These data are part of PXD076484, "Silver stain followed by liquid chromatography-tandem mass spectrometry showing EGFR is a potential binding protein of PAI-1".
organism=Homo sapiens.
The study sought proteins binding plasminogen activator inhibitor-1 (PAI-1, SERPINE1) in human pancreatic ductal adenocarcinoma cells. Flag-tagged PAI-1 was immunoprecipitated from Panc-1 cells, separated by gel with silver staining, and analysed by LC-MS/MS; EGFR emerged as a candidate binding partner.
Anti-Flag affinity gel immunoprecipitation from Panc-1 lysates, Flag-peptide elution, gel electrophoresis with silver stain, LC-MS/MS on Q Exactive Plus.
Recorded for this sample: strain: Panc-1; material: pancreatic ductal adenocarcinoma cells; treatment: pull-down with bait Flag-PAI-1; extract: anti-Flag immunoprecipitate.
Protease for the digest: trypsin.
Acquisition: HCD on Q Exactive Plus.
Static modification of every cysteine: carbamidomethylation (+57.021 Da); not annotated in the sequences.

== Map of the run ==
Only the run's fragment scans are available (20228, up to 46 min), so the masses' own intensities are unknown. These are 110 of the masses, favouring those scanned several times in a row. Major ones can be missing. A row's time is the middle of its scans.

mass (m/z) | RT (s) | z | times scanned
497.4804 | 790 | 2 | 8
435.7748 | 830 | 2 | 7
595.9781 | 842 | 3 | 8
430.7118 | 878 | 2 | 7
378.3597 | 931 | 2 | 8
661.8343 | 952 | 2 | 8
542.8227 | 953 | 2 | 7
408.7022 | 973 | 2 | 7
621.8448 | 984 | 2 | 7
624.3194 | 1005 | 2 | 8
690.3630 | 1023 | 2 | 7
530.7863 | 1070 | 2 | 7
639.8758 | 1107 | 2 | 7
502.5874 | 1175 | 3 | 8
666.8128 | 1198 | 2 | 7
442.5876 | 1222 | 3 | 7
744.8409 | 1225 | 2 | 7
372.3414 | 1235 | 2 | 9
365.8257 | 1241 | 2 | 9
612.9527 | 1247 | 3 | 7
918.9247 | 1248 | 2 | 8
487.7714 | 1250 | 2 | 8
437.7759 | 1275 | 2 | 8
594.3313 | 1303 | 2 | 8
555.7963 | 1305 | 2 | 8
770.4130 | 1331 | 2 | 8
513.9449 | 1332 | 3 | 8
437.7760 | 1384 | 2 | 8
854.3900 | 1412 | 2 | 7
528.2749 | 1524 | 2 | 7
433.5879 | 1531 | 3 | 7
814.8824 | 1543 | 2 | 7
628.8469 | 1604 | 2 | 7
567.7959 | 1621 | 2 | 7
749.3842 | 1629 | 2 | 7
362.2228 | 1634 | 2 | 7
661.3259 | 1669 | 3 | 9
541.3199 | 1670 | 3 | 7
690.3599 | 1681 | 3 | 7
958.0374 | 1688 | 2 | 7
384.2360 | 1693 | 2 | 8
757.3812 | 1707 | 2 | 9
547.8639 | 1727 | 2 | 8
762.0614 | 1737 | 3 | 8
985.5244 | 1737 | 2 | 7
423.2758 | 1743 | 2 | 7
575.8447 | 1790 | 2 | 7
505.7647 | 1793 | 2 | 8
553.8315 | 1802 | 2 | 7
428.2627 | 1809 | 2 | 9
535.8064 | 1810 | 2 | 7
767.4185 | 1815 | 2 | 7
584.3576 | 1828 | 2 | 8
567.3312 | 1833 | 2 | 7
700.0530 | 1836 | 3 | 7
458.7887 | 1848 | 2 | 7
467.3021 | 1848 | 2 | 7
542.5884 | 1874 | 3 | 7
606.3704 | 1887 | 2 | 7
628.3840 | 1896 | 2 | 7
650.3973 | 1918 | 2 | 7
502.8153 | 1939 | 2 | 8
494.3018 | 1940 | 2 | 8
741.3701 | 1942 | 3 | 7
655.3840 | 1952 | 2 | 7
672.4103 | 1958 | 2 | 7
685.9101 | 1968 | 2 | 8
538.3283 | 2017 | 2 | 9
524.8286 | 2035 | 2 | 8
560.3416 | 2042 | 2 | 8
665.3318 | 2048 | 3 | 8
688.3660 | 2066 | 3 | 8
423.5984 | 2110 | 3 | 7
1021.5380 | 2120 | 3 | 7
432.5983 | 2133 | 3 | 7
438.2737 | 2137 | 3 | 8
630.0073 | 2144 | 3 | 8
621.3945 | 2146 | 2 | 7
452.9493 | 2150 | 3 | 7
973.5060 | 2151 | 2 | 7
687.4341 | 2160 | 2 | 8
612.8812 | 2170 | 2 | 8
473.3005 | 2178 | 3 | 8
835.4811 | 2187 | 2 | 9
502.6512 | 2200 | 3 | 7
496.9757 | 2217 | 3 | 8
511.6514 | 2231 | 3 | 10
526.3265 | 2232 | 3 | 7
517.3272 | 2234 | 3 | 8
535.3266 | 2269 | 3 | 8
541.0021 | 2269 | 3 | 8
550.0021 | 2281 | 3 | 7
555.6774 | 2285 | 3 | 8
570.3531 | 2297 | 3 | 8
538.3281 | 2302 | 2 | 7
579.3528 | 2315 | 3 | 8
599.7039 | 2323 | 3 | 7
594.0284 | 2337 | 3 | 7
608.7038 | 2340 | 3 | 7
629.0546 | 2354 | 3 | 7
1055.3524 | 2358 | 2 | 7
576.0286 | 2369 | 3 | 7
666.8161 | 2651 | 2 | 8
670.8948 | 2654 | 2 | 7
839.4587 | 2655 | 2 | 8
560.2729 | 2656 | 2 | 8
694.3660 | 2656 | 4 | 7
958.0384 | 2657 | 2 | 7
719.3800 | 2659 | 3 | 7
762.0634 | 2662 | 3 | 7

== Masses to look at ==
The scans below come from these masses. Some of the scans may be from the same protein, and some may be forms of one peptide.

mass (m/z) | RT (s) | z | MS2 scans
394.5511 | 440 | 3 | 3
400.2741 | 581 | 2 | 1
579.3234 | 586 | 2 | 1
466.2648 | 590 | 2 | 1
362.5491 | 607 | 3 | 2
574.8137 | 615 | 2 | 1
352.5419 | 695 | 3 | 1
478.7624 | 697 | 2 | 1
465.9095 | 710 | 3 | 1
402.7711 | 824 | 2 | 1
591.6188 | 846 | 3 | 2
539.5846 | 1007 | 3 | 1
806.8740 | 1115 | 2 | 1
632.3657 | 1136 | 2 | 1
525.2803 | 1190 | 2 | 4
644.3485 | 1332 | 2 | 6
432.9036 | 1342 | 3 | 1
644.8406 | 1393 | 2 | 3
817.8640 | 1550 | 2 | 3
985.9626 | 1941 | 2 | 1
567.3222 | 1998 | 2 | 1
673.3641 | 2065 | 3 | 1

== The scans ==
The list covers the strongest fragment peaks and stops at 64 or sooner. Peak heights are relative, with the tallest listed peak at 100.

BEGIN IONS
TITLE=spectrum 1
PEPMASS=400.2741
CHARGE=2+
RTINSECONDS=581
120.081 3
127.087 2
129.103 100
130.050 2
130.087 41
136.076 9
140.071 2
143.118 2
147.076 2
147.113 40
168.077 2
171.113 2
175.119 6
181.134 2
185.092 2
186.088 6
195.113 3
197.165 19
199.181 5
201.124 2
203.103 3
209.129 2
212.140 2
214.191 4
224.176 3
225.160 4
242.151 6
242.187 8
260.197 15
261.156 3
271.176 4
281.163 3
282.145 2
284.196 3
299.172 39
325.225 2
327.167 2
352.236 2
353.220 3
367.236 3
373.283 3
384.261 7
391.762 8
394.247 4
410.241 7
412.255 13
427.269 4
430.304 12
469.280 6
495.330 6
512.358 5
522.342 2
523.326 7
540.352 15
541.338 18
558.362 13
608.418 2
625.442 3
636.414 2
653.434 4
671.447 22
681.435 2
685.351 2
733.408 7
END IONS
Peptide call: KIQGLLK, 99%
From: Protein phosphatase 1 regulatory subunit 14A (PPP1R14A, Q96A00) (or a close relative)
Fragment assignments:
129.10  y1-H2O
130.09  y1-NH3
143.12  internal-GL-CO
147.11  y1
171.11  internal-GL
186.09  internal-QG
214.19  a2
224.18  b2-H2O
225.16  b2-NH3
242.15  internal-IQ
242.19  b2
260.20  y2
284.20  internal-GLL
299.17  internal-IQG
352.24  b3-H2O
353.22  b3-NH3
373.28  y3
391.76  precursor-NH3++
410.24  b4-NH3
412.26  internal-IQGL
427.27  b4
430.30  y4
512.36  a5
522.34  b5-H2O
523.33  b5-NH3
540.35  b5
541.34  y5-NH3
558.36  y5
625.44  a6
636.41  b6-NH3
653.43  b6
671.45  y6

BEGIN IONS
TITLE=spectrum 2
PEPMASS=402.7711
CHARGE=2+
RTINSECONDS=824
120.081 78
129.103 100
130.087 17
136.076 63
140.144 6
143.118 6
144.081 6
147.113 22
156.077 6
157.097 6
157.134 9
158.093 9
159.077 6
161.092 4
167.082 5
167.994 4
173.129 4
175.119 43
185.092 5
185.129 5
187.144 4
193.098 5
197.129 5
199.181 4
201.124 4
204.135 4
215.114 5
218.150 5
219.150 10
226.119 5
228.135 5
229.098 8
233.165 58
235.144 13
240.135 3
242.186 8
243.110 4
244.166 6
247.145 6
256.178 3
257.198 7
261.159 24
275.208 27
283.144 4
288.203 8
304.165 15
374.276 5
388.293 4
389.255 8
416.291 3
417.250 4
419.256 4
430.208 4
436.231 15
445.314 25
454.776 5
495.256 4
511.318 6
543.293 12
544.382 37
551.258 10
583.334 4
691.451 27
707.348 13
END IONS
Peptide call: LFKGVLK, 90%
From: Lipase member I (LIPI, Q6XZB0)
Fragment assignments:
120.08  imm. F
129.10  y1-H2O
130.09  y1-NH3
147.11  y1
233.17  a2
242.19  y2-H2O
261.16  b2
389.26  b3
416.29  y4
544.38  y5
691.45  y6

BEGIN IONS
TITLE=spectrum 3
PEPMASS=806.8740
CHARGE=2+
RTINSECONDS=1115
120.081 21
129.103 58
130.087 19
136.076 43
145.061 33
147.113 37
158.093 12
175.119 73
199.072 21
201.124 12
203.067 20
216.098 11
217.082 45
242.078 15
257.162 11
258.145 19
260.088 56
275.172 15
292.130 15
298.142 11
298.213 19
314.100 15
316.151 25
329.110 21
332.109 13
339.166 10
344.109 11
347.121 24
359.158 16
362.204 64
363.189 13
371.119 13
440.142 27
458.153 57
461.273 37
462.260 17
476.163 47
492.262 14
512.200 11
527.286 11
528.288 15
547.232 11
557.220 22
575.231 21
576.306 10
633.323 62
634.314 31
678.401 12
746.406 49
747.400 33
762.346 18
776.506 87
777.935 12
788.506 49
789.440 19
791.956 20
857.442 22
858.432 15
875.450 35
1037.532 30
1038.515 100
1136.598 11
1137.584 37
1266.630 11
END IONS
Peptide call: SGDSEVYQ(+0.98)LGDVSQK, 98%
From: Single-stranded DNA-binding protein, mitochondrial (SSBP1, Q04837)
Fragment assignments:
129.10  y1-H2O
130.09  y1-NH3
136.08  imm. Y
145.06  b2
147.11  y1
199.07  internal-SE-H2O
203.07  internal-DS
216.10  internal-SQ
217.08  internal-SE
242.08  b3-H2O
257.16  y2-H2O
258.15  y2-NH3
260.09  b3
275.17  y2
298.14  internal-SEV-H2O
314.10  internal-DSE-H2O
316.15  internal-SEV
329.11  b4-H2O
332.11  internal-DSE
347.12  b4
359.16  internal-GDVS
362.20  y3
458.15  b5-H2O
461.27  y4
476.16  b5
557.22  b6-H2O
575.23  b6
576.31  y5
633.32  y6
746.41  y7
857.44  y8-H2O
875.45  y8
1038.52  y9
1137.58  y10
1266.63  y11

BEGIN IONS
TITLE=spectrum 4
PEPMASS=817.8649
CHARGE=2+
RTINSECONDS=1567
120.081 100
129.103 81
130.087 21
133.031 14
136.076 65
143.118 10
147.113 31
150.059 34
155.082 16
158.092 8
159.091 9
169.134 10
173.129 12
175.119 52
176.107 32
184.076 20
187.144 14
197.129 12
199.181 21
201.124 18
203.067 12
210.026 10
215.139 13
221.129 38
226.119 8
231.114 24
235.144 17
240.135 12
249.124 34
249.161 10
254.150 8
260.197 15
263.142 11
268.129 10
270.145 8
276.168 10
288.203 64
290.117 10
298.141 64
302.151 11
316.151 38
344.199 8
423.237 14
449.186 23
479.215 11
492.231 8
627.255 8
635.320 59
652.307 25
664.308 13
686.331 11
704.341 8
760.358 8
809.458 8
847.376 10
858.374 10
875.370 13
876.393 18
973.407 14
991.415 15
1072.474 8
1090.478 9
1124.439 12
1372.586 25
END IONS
Peptide call: FTLDCTHPVEDGIM, 70%
From: Large ribosomal subunit protein eL22 (RPL22, P35268), if the peptide is right
Fragment assignments:
120.08  imm. F
150.06  y1
221.13  a2
231.11  b2-H2O
249.12  b2
263.14  y2
344.20  b3-H2O
760.36  y7
847.38  a7
875.37  b7
1372.59  b12

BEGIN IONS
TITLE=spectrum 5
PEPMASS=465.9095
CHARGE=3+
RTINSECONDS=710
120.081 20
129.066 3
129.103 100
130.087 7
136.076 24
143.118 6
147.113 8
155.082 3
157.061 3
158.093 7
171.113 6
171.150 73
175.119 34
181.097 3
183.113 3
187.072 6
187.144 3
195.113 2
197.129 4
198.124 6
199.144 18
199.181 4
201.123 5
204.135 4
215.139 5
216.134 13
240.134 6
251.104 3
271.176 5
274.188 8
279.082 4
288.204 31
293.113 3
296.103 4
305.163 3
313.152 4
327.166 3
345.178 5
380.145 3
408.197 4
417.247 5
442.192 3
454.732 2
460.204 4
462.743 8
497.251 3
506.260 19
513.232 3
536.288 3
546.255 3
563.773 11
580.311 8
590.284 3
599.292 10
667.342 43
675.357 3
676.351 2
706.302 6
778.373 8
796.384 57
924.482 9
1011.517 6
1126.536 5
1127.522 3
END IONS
Peptide call: VVAN(+0.98)SKESYELR, 99%
From: Large ribosomal subunit protein eL22 (RPL22, P35268)
Fragment assignments:
136.08  imm. Y
143.12  internal-VA-CO
158.09  y1-NH3
171.11  internal-VA
171.15  a2
175.12  y1
187.07  internal-AN(+0.98)
198.12  internal-SK-H2O
199.14  b2
216.13  internal-SK
251.10  internal-SY
271.18  y2-NH3
288.20  y2
293.11  internal-YE
327.17  internal-SKE-H2O
345.18  internal-SKE
380.15  internal-ESY
417.25  y3
460.20  internal-N(+0.98)SKE
462.74  y7++
497.25  y8-H2O++
506.26  y8++
546.26  b10-NH3++
563.77  y9++
580.31  y4
590.28  y10-H2O++
599.29  y10++
667.34  y5
778.37  y6-H2O
796.38  y6
924.48  y7
1011.52  y8
1126.54  y9

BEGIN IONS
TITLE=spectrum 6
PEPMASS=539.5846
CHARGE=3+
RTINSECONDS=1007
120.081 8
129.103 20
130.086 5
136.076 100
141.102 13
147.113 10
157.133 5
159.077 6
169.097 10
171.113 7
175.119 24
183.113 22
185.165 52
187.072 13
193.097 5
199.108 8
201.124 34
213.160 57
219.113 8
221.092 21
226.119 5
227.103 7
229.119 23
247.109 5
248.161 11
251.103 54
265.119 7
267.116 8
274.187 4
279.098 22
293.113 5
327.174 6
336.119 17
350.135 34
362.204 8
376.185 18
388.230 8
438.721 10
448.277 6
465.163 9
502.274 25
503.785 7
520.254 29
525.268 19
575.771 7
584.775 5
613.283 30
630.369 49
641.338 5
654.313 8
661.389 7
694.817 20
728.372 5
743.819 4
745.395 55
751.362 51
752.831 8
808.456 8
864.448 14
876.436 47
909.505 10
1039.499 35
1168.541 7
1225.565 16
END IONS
Peptide call: IDYGEYMDKNNVR, 99%
From: Single-stranded DNA-binding protein, mitochondrial (SSBP1, Q04837)
Fragment assignments:
136.08  imm. Y
159.08  internal-GE-CO
175.12  y1
187.07  internal-GE
193.10  internal-YG-CO
201.12  a2
221.09  internal-YG
229.12  b2
251.10  internal-DY-CO
265.12  internal-EY-CO
274.19  y2
279.10  internal-DY
293.11  internal-EY
336.12  internal-DYG
350.14  internal-YGE
388.23  y3
438.72  y7++
465.16  internal-DYGE
502.27  y4
520.25  y8++
575.77  y9-H2O++
584.78  y9++
613.28  y10++
630.37  y5
694.82  y11++
728.37  y6-NH3
743.82  y12-NH3++
745.40  y6
876.44  y7
1039.50  y8
1168.54  y9
1225.57  y10

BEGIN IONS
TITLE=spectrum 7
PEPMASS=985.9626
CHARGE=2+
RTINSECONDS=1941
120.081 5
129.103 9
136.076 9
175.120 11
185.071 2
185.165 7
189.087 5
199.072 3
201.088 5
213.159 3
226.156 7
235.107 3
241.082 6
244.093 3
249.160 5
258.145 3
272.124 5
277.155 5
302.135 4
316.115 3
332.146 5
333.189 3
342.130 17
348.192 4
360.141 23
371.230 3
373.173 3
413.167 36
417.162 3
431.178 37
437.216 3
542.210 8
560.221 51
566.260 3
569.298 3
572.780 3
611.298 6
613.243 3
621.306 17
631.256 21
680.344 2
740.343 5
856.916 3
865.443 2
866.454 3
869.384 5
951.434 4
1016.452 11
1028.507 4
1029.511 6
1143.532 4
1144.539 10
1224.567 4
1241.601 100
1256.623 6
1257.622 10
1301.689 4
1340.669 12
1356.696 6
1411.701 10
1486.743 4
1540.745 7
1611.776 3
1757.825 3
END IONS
Peptide call: (+42.01)-TDTAEAVPKFEEMFASR, 99%
From: RNA guanine-N7 methyltransferase activating subunit (RAMAC, Q9BTL3)
Fragment assignments:
120.08  imm. F
175.12  y1
201.09  internal-AE
226.16  internal-PK
241.08  b2-H2O
272.12  internal-AEA
302.14  internal-TAE
332.15  a3
333.19  y3
342.13  b3-H2O
360.14  b3
373.17  internal-TAEA
413.17  b4-H2O
417.16  internal-DTAE
431.18  b4
542.21  b5-H2O
560.22  b5
572.78  y9++
611.30  y5
613.24  b6-H2O
621.31  y10++
631.26  b6
740.34  y6
856.92  y15++
869.38  y7
1016.45  y8
1144.54  y9
1224.57  y10-NH3
1241.60  y10
1340.67  y11
1411.70  y12
1540.75  y13
1611.78  y14

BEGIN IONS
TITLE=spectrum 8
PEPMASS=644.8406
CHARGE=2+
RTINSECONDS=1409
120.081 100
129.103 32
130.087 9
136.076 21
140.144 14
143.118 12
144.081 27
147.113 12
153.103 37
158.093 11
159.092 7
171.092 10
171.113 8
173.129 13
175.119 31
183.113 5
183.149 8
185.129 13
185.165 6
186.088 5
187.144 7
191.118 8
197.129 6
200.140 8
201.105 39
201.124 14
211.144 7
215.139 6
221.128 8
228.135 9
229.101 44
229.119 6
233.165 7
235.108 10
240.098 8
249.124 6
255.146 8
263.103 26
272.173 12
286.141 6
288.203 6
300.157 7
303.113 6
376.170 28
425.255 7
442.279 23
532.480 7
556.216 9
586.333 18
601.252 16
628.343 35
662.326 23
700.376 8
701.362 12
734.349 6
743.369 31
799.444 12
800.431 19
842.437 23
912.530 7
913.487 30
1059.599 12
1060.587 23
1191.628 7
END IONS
Peptide call: PMFIVN(+0.98)TNVPR, 98%
From: Macrophage migration inhibitory factor (MIF, P14174)
Fragment assignments:
120.08  imm. F
158.09  y1-NH3
175.12  y1
201.11  a2
229.10  b2
255.15  y2-NH3
272.17  y2
376.17  b3
586.33  y5
701.36  y6
800.43  y7
1060.59  y9
1191.63  y10

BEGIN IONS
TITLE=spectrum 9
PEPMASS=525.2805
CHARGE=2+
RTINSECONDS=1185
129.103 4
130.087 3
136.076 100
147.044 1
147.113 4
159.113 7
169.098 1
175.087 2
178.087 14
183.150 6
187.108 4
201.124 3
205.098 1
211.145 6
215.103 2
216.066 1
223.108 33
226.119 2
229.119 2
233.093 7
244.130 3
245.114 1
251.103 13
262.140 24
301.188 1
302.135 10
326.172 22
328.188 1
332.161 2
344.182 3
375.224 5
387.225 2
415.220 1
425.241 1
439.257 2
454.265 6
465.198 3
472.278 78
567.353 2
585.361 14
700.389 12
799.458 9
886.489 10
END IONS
Peptide call: YSVDIPLDK, 99%
From: Large ribosomal subunit protein eL27 (RPL27, P61353)
Fragment assignments:
129.10  y1-H2O
130.09  y1-NH3
136.08  imm. Y
147.11  y1
159.11  internal-SV-CO
169.10  internal-SV-H2O
183.15  internal-IP-CO
187.11  internal-SV
201.12  internal-DI-CO
211.15  internal-IP
215.10  internal-VD
223.11  a2
229.12  internal-DI
233.09  b2-H2O
244.13  y2-H2O
245.11  y2-NH3
251.10  b2
262.14  y2
302.14  internal-SVD
326.17  internal-DIP
328.19  internal-VDI
332.16  b3-H2O
375.22  y3
415.22  internal-SVDI
425.24  internal-VDIP
439.26  internal-DIPL
454.27  y4-H2O
465.20  b4
472.28  y4
567.35  y5-H2O
585.36  y5
700.39  y6
799.46  y7
886.49  y8

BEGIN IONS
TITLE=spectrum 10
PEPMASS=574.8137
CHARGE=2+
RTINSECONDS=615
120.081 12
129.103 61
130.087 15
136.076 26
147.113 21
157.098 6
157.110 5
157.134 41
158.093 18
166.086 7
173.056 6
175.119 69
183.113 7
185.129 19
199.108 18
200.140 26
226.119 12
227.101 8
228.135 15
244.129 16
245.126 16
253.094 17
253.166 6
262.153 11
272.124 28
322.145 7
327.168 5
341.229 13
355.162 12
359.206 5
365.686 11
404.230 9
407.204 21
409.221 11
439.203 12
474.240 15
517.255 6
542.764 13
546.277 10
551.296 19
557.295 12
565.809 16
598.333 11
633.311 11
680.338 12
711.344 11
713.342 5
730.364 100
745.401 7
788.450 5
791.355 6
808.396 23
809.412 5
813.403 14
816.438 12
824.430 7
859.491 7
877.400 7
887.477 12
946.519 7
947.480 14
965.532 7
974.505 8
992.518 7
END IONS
Peptide call: ALRQEFAASR, 99%
From: Mitochondrial import inner membrane translocase subunit TIM16 (PAM16, Q9Y3D7) (or a close relative)
Fragment assignments:
120.08  imm. F
157.11  y1-H2O
157.13  a2
158.09  y1-NH3
175.12  y1
185.13  b2
245.13  y2-NH3
262.15  y2
341.23  b3
404.23  y4
474.24  y8-NH3++
551.30  y5
565.81  precursor-H2O++
598.33  b5
680.34  y6
745.40  b6
808.40  y7
816.44  b7
887.48  b8
946.52  a9
947.48  y8-NH3
974.51  b9

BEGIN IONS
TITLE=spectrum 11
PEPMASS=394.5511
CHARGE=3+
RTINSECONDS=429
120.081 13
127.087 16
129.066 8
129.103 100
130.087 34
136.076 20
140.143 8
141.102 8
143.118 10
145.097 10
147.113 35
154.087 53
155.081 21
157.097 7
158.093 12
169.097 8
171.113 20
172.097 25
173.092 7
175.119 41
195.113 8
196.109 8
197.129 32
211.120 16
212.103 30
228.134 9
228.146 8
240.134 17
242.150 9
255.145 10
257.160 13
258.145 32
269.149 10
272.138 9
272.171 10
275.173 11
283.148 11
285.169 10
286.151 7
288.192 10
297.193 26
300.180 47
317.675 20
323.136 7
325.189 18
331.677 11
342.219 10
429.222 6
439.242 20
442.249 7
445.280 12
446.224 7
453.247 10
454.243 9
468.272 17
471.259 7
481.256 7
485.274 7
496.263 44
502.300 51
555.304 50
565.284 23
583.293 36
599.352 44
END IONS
Peptide call: ARGPGGSPGGLQK, 99%
From: Protein phosphatase 1 regulatory subunit 14A (PPP1R14A, Q96A00)
Fragment assignments:
129.10  y1-H2O
130.09  y1-NH3
147.11  y1
211.12  b2-NH3
212.10  internal-GPG
228.13  internal-GGL
228.15  b2
257.16  y2-H2O
258.15  y2-NH3
275.17  y2
283.15  b7-H2O++
285.17  b3
300.18  y6++
325.19  internal-PGGL
439.24  b5
445.28  y4
453.25  internal-PGGLQ
454.24  b11++
468.27  a6
485.27  y5-NH3
496.26  b6
502.30  y5
555.30  a7
565.28  b7-H2O
583.29  b7
599.35  y6

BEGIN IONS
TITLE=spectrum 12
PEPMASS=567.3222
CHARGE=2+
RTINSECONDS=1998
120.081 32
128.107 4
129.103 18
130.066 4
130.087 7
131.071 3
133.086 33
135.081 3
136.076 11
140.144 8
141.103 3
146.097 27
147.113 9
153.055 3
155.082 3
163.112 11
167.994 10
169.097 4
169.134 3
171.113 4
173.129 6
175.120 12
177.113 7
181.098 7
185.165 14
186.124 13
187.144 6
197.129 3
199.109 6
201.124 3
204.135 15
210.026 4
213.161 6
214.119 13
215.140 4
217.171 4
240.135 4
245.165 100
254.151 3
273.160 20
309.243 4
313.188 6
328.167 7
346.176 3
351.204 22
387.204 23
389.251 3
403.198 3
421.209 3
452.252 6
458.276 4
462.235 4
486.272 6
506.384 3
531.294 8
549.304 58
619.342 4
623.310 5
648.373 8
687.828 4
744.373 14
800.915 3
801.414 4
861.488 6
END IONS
Peptide call: (+26.02)-FVNVVPTFGK, 90%
From: Ubiquitin-like FUBI-ribosomal protein eS30 fusion protein (FAU, P62861)
Fragment assignments:
120.08  imm. F
129.10  y1-H2O
130.09  y1-NH3
146.10  a1
147.11  y1
169.13  internal-VP-CO
171.11  internal-PT-CO
181.10  internal-PT-H2O
186.12  y2-H2O
197.13  internal-VP
199.11  internal-PT
204.14  y2
214.12  internal-VN
245.17  a2
273.16  b2
313.19  internal-VNV
328.17  internal-PTF-H2O
346.18  internal-PTF
351.20  y3
387.20  b3
403.20  internal-PTFG
452.25  y4
458.28  a4
486.27  b4
531.29  y5-H2O
549.30  y5
648.37  y6
861.49  y8

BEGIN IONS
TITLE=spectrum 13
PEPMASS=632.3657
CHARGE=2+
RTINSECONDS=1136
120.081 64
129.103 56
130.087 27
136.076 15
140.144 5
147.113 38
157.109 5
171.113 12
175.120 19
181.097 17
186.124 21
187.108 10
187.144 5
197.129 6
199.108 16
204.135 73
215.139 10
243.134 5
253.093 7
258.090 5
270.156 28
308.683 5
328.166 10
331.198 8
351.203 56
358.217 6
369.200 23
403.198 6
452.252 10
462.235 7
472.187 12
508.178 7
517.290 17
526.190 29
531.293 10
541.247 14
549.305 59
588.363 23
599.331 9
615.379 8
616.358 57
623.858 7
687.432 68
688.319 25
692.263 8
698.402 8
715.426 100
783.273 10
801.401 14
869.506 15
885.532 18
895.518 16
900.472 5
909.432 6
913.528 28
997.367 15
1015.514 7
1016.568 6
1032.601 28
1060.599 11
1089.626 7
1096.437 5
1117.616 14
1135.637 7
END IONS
Compared with scan 12, this peptide measures about 130.09 Da heavier. Shared peaks include that scan's y1, y2, y3, y4 and y5. Moved by the same mass: that scan's b3 to 517.29 (b4 here), b4 to 616.36 (b5 here).
Peptide call: RFVNVVPTFGK, 99%
From: Ubiquitin-like FUBI-ribosomal protein eS30 fusion protein (FAU, P62861)
Fragment assignments:
120.08  imm. F
129.10  y1-H2O
130.09  y1-NH3
147.11  y1
171.11  internal-PT-CO
181.10  internal-PT-H2O
186.12  y2-H2O
187.11  y2-NH3
197.13  internal-VP
199.11  internal-PT
204.14  y2
308.68  b5++
351.20  y3
358.22  b6++
403.20  internal-PTFG
452.25  y4
517.29  b4
531.29  y5-H2O
549.31  y5
588.36  a5
599.33  b5-NH3
616.36  b5
623.86  precursor-NH3++
687.43  a6
698.40  b6-NH3
715.43  b6
885.53  a8
895.52  b8-H2O
913.53  b8
1032.60  a9
1060.60  b9
1089.63  a10
1117.62  b10

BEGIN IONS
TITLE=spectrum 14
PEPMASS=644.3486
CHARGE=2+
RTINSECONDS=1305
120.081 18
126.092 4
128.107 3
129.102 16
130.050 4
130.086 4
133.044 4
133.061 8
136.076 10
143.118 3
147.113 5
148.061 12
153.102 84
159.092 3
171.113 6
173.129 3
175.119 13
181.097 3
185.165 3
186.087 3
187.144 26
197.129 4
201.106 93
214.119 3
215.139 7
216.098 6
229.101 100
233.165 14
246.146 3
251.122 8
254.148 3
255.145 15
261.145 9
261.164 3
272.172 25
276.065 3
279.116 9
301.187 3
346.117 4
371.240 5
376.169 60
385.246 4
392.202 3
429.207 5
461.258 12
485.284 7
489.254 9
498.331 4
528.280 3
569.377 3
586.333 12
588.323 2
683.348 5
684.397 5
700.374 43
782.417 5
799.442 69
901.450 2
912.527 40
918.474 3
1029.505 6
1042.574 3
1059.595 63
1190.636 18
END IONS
Against scan 8, this peptide measures about 0.98 Da lighter. Shared peaks include scan 8's b2, b3, y1, y2 and y5. Moved by the same mass: that scan's y6 to 700.37, y7 to 799.44, y9 to 1059.60, y10 to 1190.64.
Peptide call: PMFIVNTNVPR, 99%
From: Macrophage migration inhibitory factor (MIF, P14174)
Fragment assignments:
120.08  imm. F
175.12  y1
197.13  internal-VP
201.11  a2
214.12  internal-VN
216.10  internal-NT
229.10  b2
251.12  internal-MF-CO
255.15  y2-NH3
272.17  y2
279.12  internal-MF
371.24  y3
376.17  b3
392.20  internal-MFI
429.21  internal-VNTN
461.26  a4
485.28  y4
489.25  b4
586.33  y5
588.32  b5
683.35  y6-NH3
700.37  y6
782.42  y7-NH3
799.44  y7
912.53  y8
1042.57  y9-NH3
1059.60  y9
1190.64  y10

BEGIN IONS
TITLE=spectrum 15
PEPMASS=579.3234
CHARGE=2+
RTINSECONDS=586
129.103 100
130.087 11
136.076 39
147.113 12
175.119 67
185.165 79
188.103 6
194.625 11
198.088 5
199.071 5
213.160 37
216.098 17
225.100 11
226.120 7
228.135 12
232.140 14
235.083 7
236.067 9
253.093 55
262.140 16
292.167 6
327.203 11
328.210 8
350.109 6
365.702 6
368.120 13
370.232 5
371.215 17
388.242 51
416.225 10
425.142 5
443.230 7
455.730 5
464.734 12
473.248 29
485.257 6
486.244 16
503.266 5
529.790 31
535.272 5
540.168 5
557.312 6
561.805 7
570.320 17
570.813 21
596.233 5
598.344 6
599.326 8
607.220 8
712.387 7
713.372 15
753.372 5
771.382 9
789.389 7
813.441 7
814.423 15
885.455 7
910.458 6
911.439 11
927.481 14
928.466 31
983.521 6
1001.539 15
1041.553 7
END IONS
Peptide call: VLNTNIDGRR, 99%
From: Small ribosomal subunit protein uS13 (RPS18, P62269)
Fragment assignments:
175.12  y1
185.17  a2
188.10  internal-NT-CO
198.09  internal-NT-H2O
213.16  b2
216.10  internal-NT
228.14  internal-LN
327.20  b3
365.70  y6++
370.23  y3-H2O
371.22  y3-NH3
388.24  y3
416.23  y7++
464.73  y8-NH3++
473.25  y8++
485.26  y4-H2O
486.24  y4-NH3
503.27  y4
529.79  y9++
570.32  precursor-H2O++
570.81  precursor-NH3++
598.34  y5-H2O
599.33  y5-NH3
712.39  y6-H2O
713.37  y6-NH3
753.37  b7-NH3
813.44  y7-H2O
814.42  y7-NH3
927.48  y8-H2O
928.47  y8-NH3
983.52  b9
1041.55  y9-NH3

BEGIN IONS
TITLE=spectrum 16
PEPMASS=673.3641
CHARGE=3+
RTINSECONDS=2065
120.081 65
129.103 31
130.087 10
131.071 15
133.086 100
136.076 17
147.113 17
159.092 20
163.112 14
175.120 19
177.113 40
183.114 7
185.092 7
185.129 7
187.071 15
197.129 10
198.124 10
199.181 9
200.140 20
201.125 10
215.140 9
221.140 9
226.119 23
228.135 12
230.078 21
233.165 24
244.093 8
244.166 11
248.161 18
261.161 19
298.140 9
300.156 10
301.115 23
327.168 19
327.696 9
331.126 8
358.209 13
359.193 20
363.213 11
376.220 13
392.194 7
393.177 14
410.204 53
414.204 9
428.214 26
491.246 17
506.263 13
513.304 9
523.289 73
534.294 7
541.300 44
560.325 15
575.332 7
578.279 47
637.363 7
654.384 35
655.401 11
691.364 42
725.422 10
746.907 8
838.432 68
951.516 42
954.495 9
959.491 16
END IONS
Peptide call: (+26.02)-QATTIIADNIIFLSDQTK, 90%
From: Single-stranded DNA-binding protein, mitochondrial (SSBP1, Q04837)
Fragment assignments:
120.08  imm. F
129.10  y1-H2O
130.09  y1-NH3
147.11  y1
183.11  internal-LS-H2O
185.13  internal-IA
187.07  internal-AD
197.13  internal-TI-H2O
198.12  a2
200.14  internal-NI-CO
201.13  internal-LS
215.14  internal-TI
226.12  b2
228.14  internal-NI
230.08  internal-DN
233.17  internal-IF-CO
244.09  internal-DQ
248.16  y2
261.16  internal-IF
300.16  internal-IAD
301.12  internal-ADN
327.17  b3
331.13  internal-SDQ
358.21  y3-H2O
359.19  y3-NH3
376.22  y3
410.20  b4-H2O
428.21  b4
491.25  y4
513.30  a5
523.29  b5-H2O
541.30  b5
578.28  y5
637.36  b6-NH3
654.38  b6
691.36  y6
725.42  b7
838.43  y7
951.52  y8
954.50  b9

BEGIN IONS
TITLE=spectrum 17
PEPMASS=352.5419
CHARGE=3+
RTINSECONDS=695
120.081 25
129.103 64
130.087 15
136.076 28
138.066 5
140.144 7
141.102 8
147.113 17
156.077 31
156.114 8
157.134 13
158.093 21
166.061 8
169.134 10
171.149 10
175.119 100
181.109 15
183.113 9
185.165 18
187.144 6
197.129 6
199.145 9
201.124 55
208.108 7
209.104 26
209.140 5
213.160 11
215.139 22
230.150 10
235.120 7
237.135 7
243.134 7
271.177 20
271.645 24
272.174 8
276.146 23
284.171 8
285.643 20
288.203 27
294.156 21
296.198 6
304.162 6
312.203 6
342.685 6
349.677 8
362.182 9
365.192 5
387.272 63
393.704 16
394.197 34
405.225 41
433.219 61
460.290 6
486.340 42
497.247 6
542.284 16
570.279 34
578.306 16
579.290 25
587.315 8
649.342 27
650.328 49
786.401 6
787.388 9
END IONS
Peptide call: (+42.01)-RYAHVVLR, 85%
From: Small ribosomal subunit protein uS13 (RPS18, P62269)
Fragment assignments:
136.08  imm. Y
158.09  y1-NH3
175.12  y1
208.11  b3-H2O++
271.18  y2-NH3
285.64  b4++
288.20  y2
312.20  y5++
362.18  b2
387.27  y3
405.23  a3
433.22  b3
486.34  y4
542.28  a4
570.28  b4

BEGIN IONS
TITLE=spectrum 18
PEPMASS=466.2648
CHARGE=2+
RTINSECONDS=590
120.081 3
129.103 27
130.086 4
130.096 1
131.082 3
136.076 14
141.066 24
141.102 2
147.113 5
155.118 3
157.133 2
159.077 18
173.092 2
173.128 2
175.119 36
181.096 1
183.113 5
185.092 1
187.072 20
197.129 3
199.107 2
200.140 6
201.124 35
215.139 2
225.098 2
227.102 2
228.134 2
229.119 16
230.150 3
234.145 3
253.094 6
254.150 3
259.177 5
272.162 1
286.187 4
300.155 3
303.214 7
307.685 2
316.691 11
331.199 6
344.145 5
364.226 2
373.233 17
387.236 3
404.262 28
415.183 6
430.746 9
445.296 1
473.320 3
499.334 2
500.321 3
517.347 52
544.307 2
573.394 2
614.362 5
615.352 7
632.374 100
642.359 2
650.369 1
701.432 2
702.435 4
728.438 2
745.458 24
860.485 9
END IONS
Peptide call: ADIDLTKR, 99%
From: Small ribosomal subunit protein uS13 (RPS18, P62269) (or a close relative)
Fragment assignments:
159.08  a2
175.12  y1
187.07  b2
197.13  internal-LT-H2O
201.12  internal-DI-CO
215.14  internal-LT
229.12  internal-DI
230.15  internal-TK
259.18  y4++
272.16  a3
286.19  y2-NH3
300.16  b3
303.21  y2
307.69  y5-H2O++
316.69  y5++
344.15  internal-DID
364.23  y6-H2O++
373.23  y6++
387.24  y3-NH3
404.26  y3
415.18  b4
430.75  y7++
499.33  y4-H2O
500.32  y4-NH3
517.35  y4
614.36  y5-H2O
615.35  y5-NH3
632.37  y5
728.44  y6-NH3
745.46  y6
860.49  y7

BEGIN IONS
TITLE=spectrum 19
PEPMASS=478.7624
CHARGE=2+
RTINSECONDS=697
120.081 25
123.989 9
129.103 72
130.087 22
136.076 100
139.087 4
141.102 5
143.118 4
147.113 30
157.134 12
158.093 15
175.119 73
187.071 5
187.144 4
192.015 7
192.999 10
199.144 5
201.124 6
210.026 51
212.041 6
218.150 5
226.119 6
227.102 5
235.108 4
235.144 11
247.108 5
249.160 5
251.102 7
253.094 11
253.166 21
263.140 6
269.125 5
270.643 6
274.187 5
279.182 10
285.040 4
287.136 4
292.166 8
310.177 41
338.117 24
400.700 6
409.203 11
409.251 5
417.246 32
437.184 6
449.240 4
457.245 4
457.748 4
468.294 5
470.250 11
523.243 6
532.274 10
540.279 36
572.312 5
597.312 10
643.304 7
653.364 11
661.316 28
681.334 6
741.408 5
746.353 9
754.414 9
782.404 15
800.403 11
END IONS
Peptide call: (+26.02)-LREDLER, 80%
From: Small ribosomal subunit protein uS13 (RPS18, P62269) (or a close relative), if the peptide is right
Fragment assignments:
158.09  y1-NH3
175.12  y1
270.64  b4++
279.18  b2-NH3
287.14  y2-NH3
400.70  y6-NH3++
417.25  y3
470.25  precursor-NH3++
532.27  y4
540.28  b4
643.30  y5-H2O
653.36  b5
661.32  y5
754.41  a6
782.40  b6

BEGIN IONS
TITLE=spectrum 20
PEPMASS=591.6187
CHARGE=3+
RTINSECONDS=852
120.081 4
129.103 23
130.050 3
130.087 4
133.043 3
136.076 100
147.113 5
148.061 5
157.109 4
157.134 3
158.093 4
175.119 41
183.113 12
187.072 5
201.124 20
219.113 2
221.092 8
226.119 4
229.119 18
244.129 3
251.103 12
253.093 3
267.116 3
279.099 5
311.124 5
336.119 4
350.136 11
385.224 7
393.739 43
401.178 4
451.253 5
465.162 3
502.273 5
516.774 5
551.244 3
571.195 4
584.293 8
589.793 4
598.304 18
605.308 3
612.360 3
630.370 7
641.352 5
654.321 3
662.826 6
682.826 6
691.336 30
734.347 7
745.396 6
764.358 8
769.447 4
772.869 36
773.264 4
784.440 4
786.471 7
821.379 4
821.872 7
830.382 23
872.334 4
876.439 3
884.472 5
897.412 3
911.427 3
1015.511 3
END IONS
Relative to scan 6, this peptide measures about 156.10 Da heavier. Recurring here: that scan's b2 and y1. Moved by the same mass, divided by the ion's charge: scan 6's y5 to 786.47 (y6 here), y7++ to 516.77 (y8++ here), y8++ to 598.30 (y9++ here), y9++ to 662.83 (y10++ here), y10++ to 691.34 (y11++ here).
Peptide call: IDYGEYMDKNNVRR, 99%
From: Single-stranded DNA-binding protein, mitochondrial (SSBP1, Q04837)
Fragment assignments:
136.08  imm. Y
157.11  y1-H2O
158.09  y1-NH3
175.12  y1
187.07  internal-GE
201.12  a2
221.09  internal-YG
229.12  b2
244.13  internal-DK
251.10  internal-DY-CO
279.10  internal-DY
336.12  internal-DYG
350.14  internal-YGE
385.22  y6-NH3++
393.74  y6++
451.25  y7++
465.16  internal-DYGE
516.77  y8++
589.79  y9-NH3++
598.30  y9++
641.35  y5-NH3
662.83  y10++
682.83  y11-NH3++
691.34  y11++
764.36  y12-NH3++
769.45  y6-NH3
772.87  y12++
786.47  y6
821.38  y13-H2O++
821.87  y13-NH3++
830.38  y13++
884.47  y7-NH3
1015.51  y8-NH3

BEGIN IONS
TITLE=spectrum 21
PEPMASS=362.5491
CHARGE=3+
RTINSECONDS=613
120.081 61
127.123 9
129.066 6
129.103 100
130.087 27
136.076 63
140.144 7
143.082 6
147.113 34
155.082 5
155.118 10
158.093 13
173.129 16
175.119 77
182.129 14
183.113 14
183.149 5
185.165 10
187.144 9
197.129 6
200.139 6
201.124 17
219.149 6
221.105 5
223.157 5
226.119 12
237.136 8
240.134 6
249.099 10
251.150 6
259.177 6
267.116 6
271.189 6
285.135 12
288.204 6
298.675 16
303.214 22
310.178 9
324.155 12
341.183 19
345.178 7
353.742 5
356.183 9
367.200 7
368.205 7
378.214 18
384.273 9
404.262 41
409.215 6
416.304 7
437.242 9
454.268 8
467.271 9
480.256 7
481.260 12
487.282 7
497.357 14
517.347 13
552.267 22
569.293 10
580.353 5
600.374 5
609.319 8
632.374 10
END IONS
Peptide call: unassigned

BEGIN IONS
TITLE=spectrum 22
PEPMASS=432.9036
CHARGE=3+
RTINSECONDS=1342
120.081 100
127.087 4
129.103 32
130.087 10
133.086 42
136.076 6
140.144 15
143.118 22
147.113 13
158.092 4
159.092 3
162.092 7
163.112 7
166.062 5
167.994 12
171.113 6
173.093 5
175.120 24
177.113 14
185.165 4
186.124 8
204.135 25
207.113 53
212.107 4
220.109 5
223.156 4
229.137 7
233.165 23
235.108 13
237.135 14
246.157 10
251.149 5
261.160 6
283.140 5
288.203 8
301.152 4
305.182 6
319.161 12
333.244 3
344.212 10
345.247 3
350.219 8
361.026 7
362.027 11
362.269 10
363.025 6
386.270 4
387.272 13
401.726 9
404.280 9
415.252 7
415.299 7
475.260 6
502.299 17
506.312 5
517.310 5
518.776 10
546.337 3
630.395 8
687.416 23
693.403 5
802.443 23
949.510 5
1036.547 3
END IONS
Peptide call: IFSFDGKDVLR, 99%
From: Collagen alpha-1(XVIII) chain (COL18A1, P39060)
Fragment assignments:
120.08  imm. F
158.09  y1-NH3
175.12  y1
233.17  a2
261.16  b2
288.20  y2
301.15  internal-DGK
344.21  y6++
387.27  y3
401.73  y7++
475.26  y8++
502.30  y4
518.78  y9++
630.40  y5
687.42  y6
802.44  y7
949.51  y8
1036.55  y9

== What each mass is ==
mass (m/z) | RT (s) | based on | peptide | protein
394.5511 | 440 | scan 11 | ARGPGGSPGGLQK | PPP1R14A
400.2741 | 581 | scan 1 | KIQGLLK | PPP1R14A (or a close relative)
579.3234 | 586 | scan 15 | VLNTNIDGRR | RPS18
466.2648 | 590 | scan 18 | ADIDLTKR | RPS18 (or a close relative)
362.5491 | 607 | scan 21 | unknown | -
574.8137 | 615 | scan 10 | ALRQEFAASR | PAM16 (or a close relative)
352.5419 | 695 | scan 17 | (+42.01)-RYAHVVLR | RPS18
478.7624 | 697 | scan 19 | (+26.02)-LREDLER (uncertain) | RPS18 (or a close relative), if the peptide is right
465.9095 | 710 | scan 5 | VVAN(+0.98)SKESYELR | RPL22
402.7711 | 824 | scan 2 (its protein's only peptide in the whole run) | LFKGVLK | LIPI (rests on one peptide)
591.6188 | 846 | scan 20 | IDYGEYMDKNNVRR | SSBP1
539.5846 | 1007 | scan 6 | IDYGEYMDKNNVR | SSBP1
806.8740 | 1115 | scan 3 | SGDSEVYQ(+0.98)LGDVSQK | SSBP1
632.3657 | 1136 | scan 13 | RFVNVVPTFGK | FAU
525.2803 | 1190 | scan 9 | YSVDIPLDK | RPL27
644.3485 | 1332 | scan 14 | PMFIVNTNVPR | MIF
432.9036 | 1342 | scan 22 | IFSFDGKDVLR | COL18A1
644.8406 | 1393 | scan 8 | PMFIVN(+0.98)TNVPR | MIF
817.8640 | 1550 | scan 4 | FTLDCTHPVEDGIM (uncertain) | RPL22, if the peptide is right
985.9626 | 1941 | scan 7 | (+42.01)-TDTAEAVPKFEEMFASR | RAMAC
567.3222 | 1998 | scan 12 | (+26.02)-FVNVVPTFGK | FAU
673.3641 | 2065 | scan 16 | (+26.02)-QATTIIADNIIFLSDQTK | SSBP1

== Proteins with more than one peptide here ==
- Scans 1 and 11: 2 peptides of Protein phosphatase 1 regulatory subunit 14A (PPP1R14A, Q96A00). These scans cover residues 20-32 and 92-98 of its 147 residues. 1 of the peptides could also come from a close relative.
- Scans 3, 6, 16 and 20: 4 peptides of Single-stranded DNA-binding protein, mitochondrial (SSBP1, Q04837). These scans cover residues 67-81 and 114-145 of its 148 residues.
- Scans 12 and 13: 2 peptides of Ubiquitin-like FUBI-ribosomal protein eS30 fusion protein (FAU, P62861). These scans cover residues 115-125 of its 133 residues.
- Scans 15, 17 and 18: 3 peptides of Small ribosomal subunit protein uS13 (RPS18, P62269). These scans cover residues 15-24, 39-46 and 48-55 of its 152 residues. 1 of the peptides could also come from a close relative. Scan 19 may belong here too.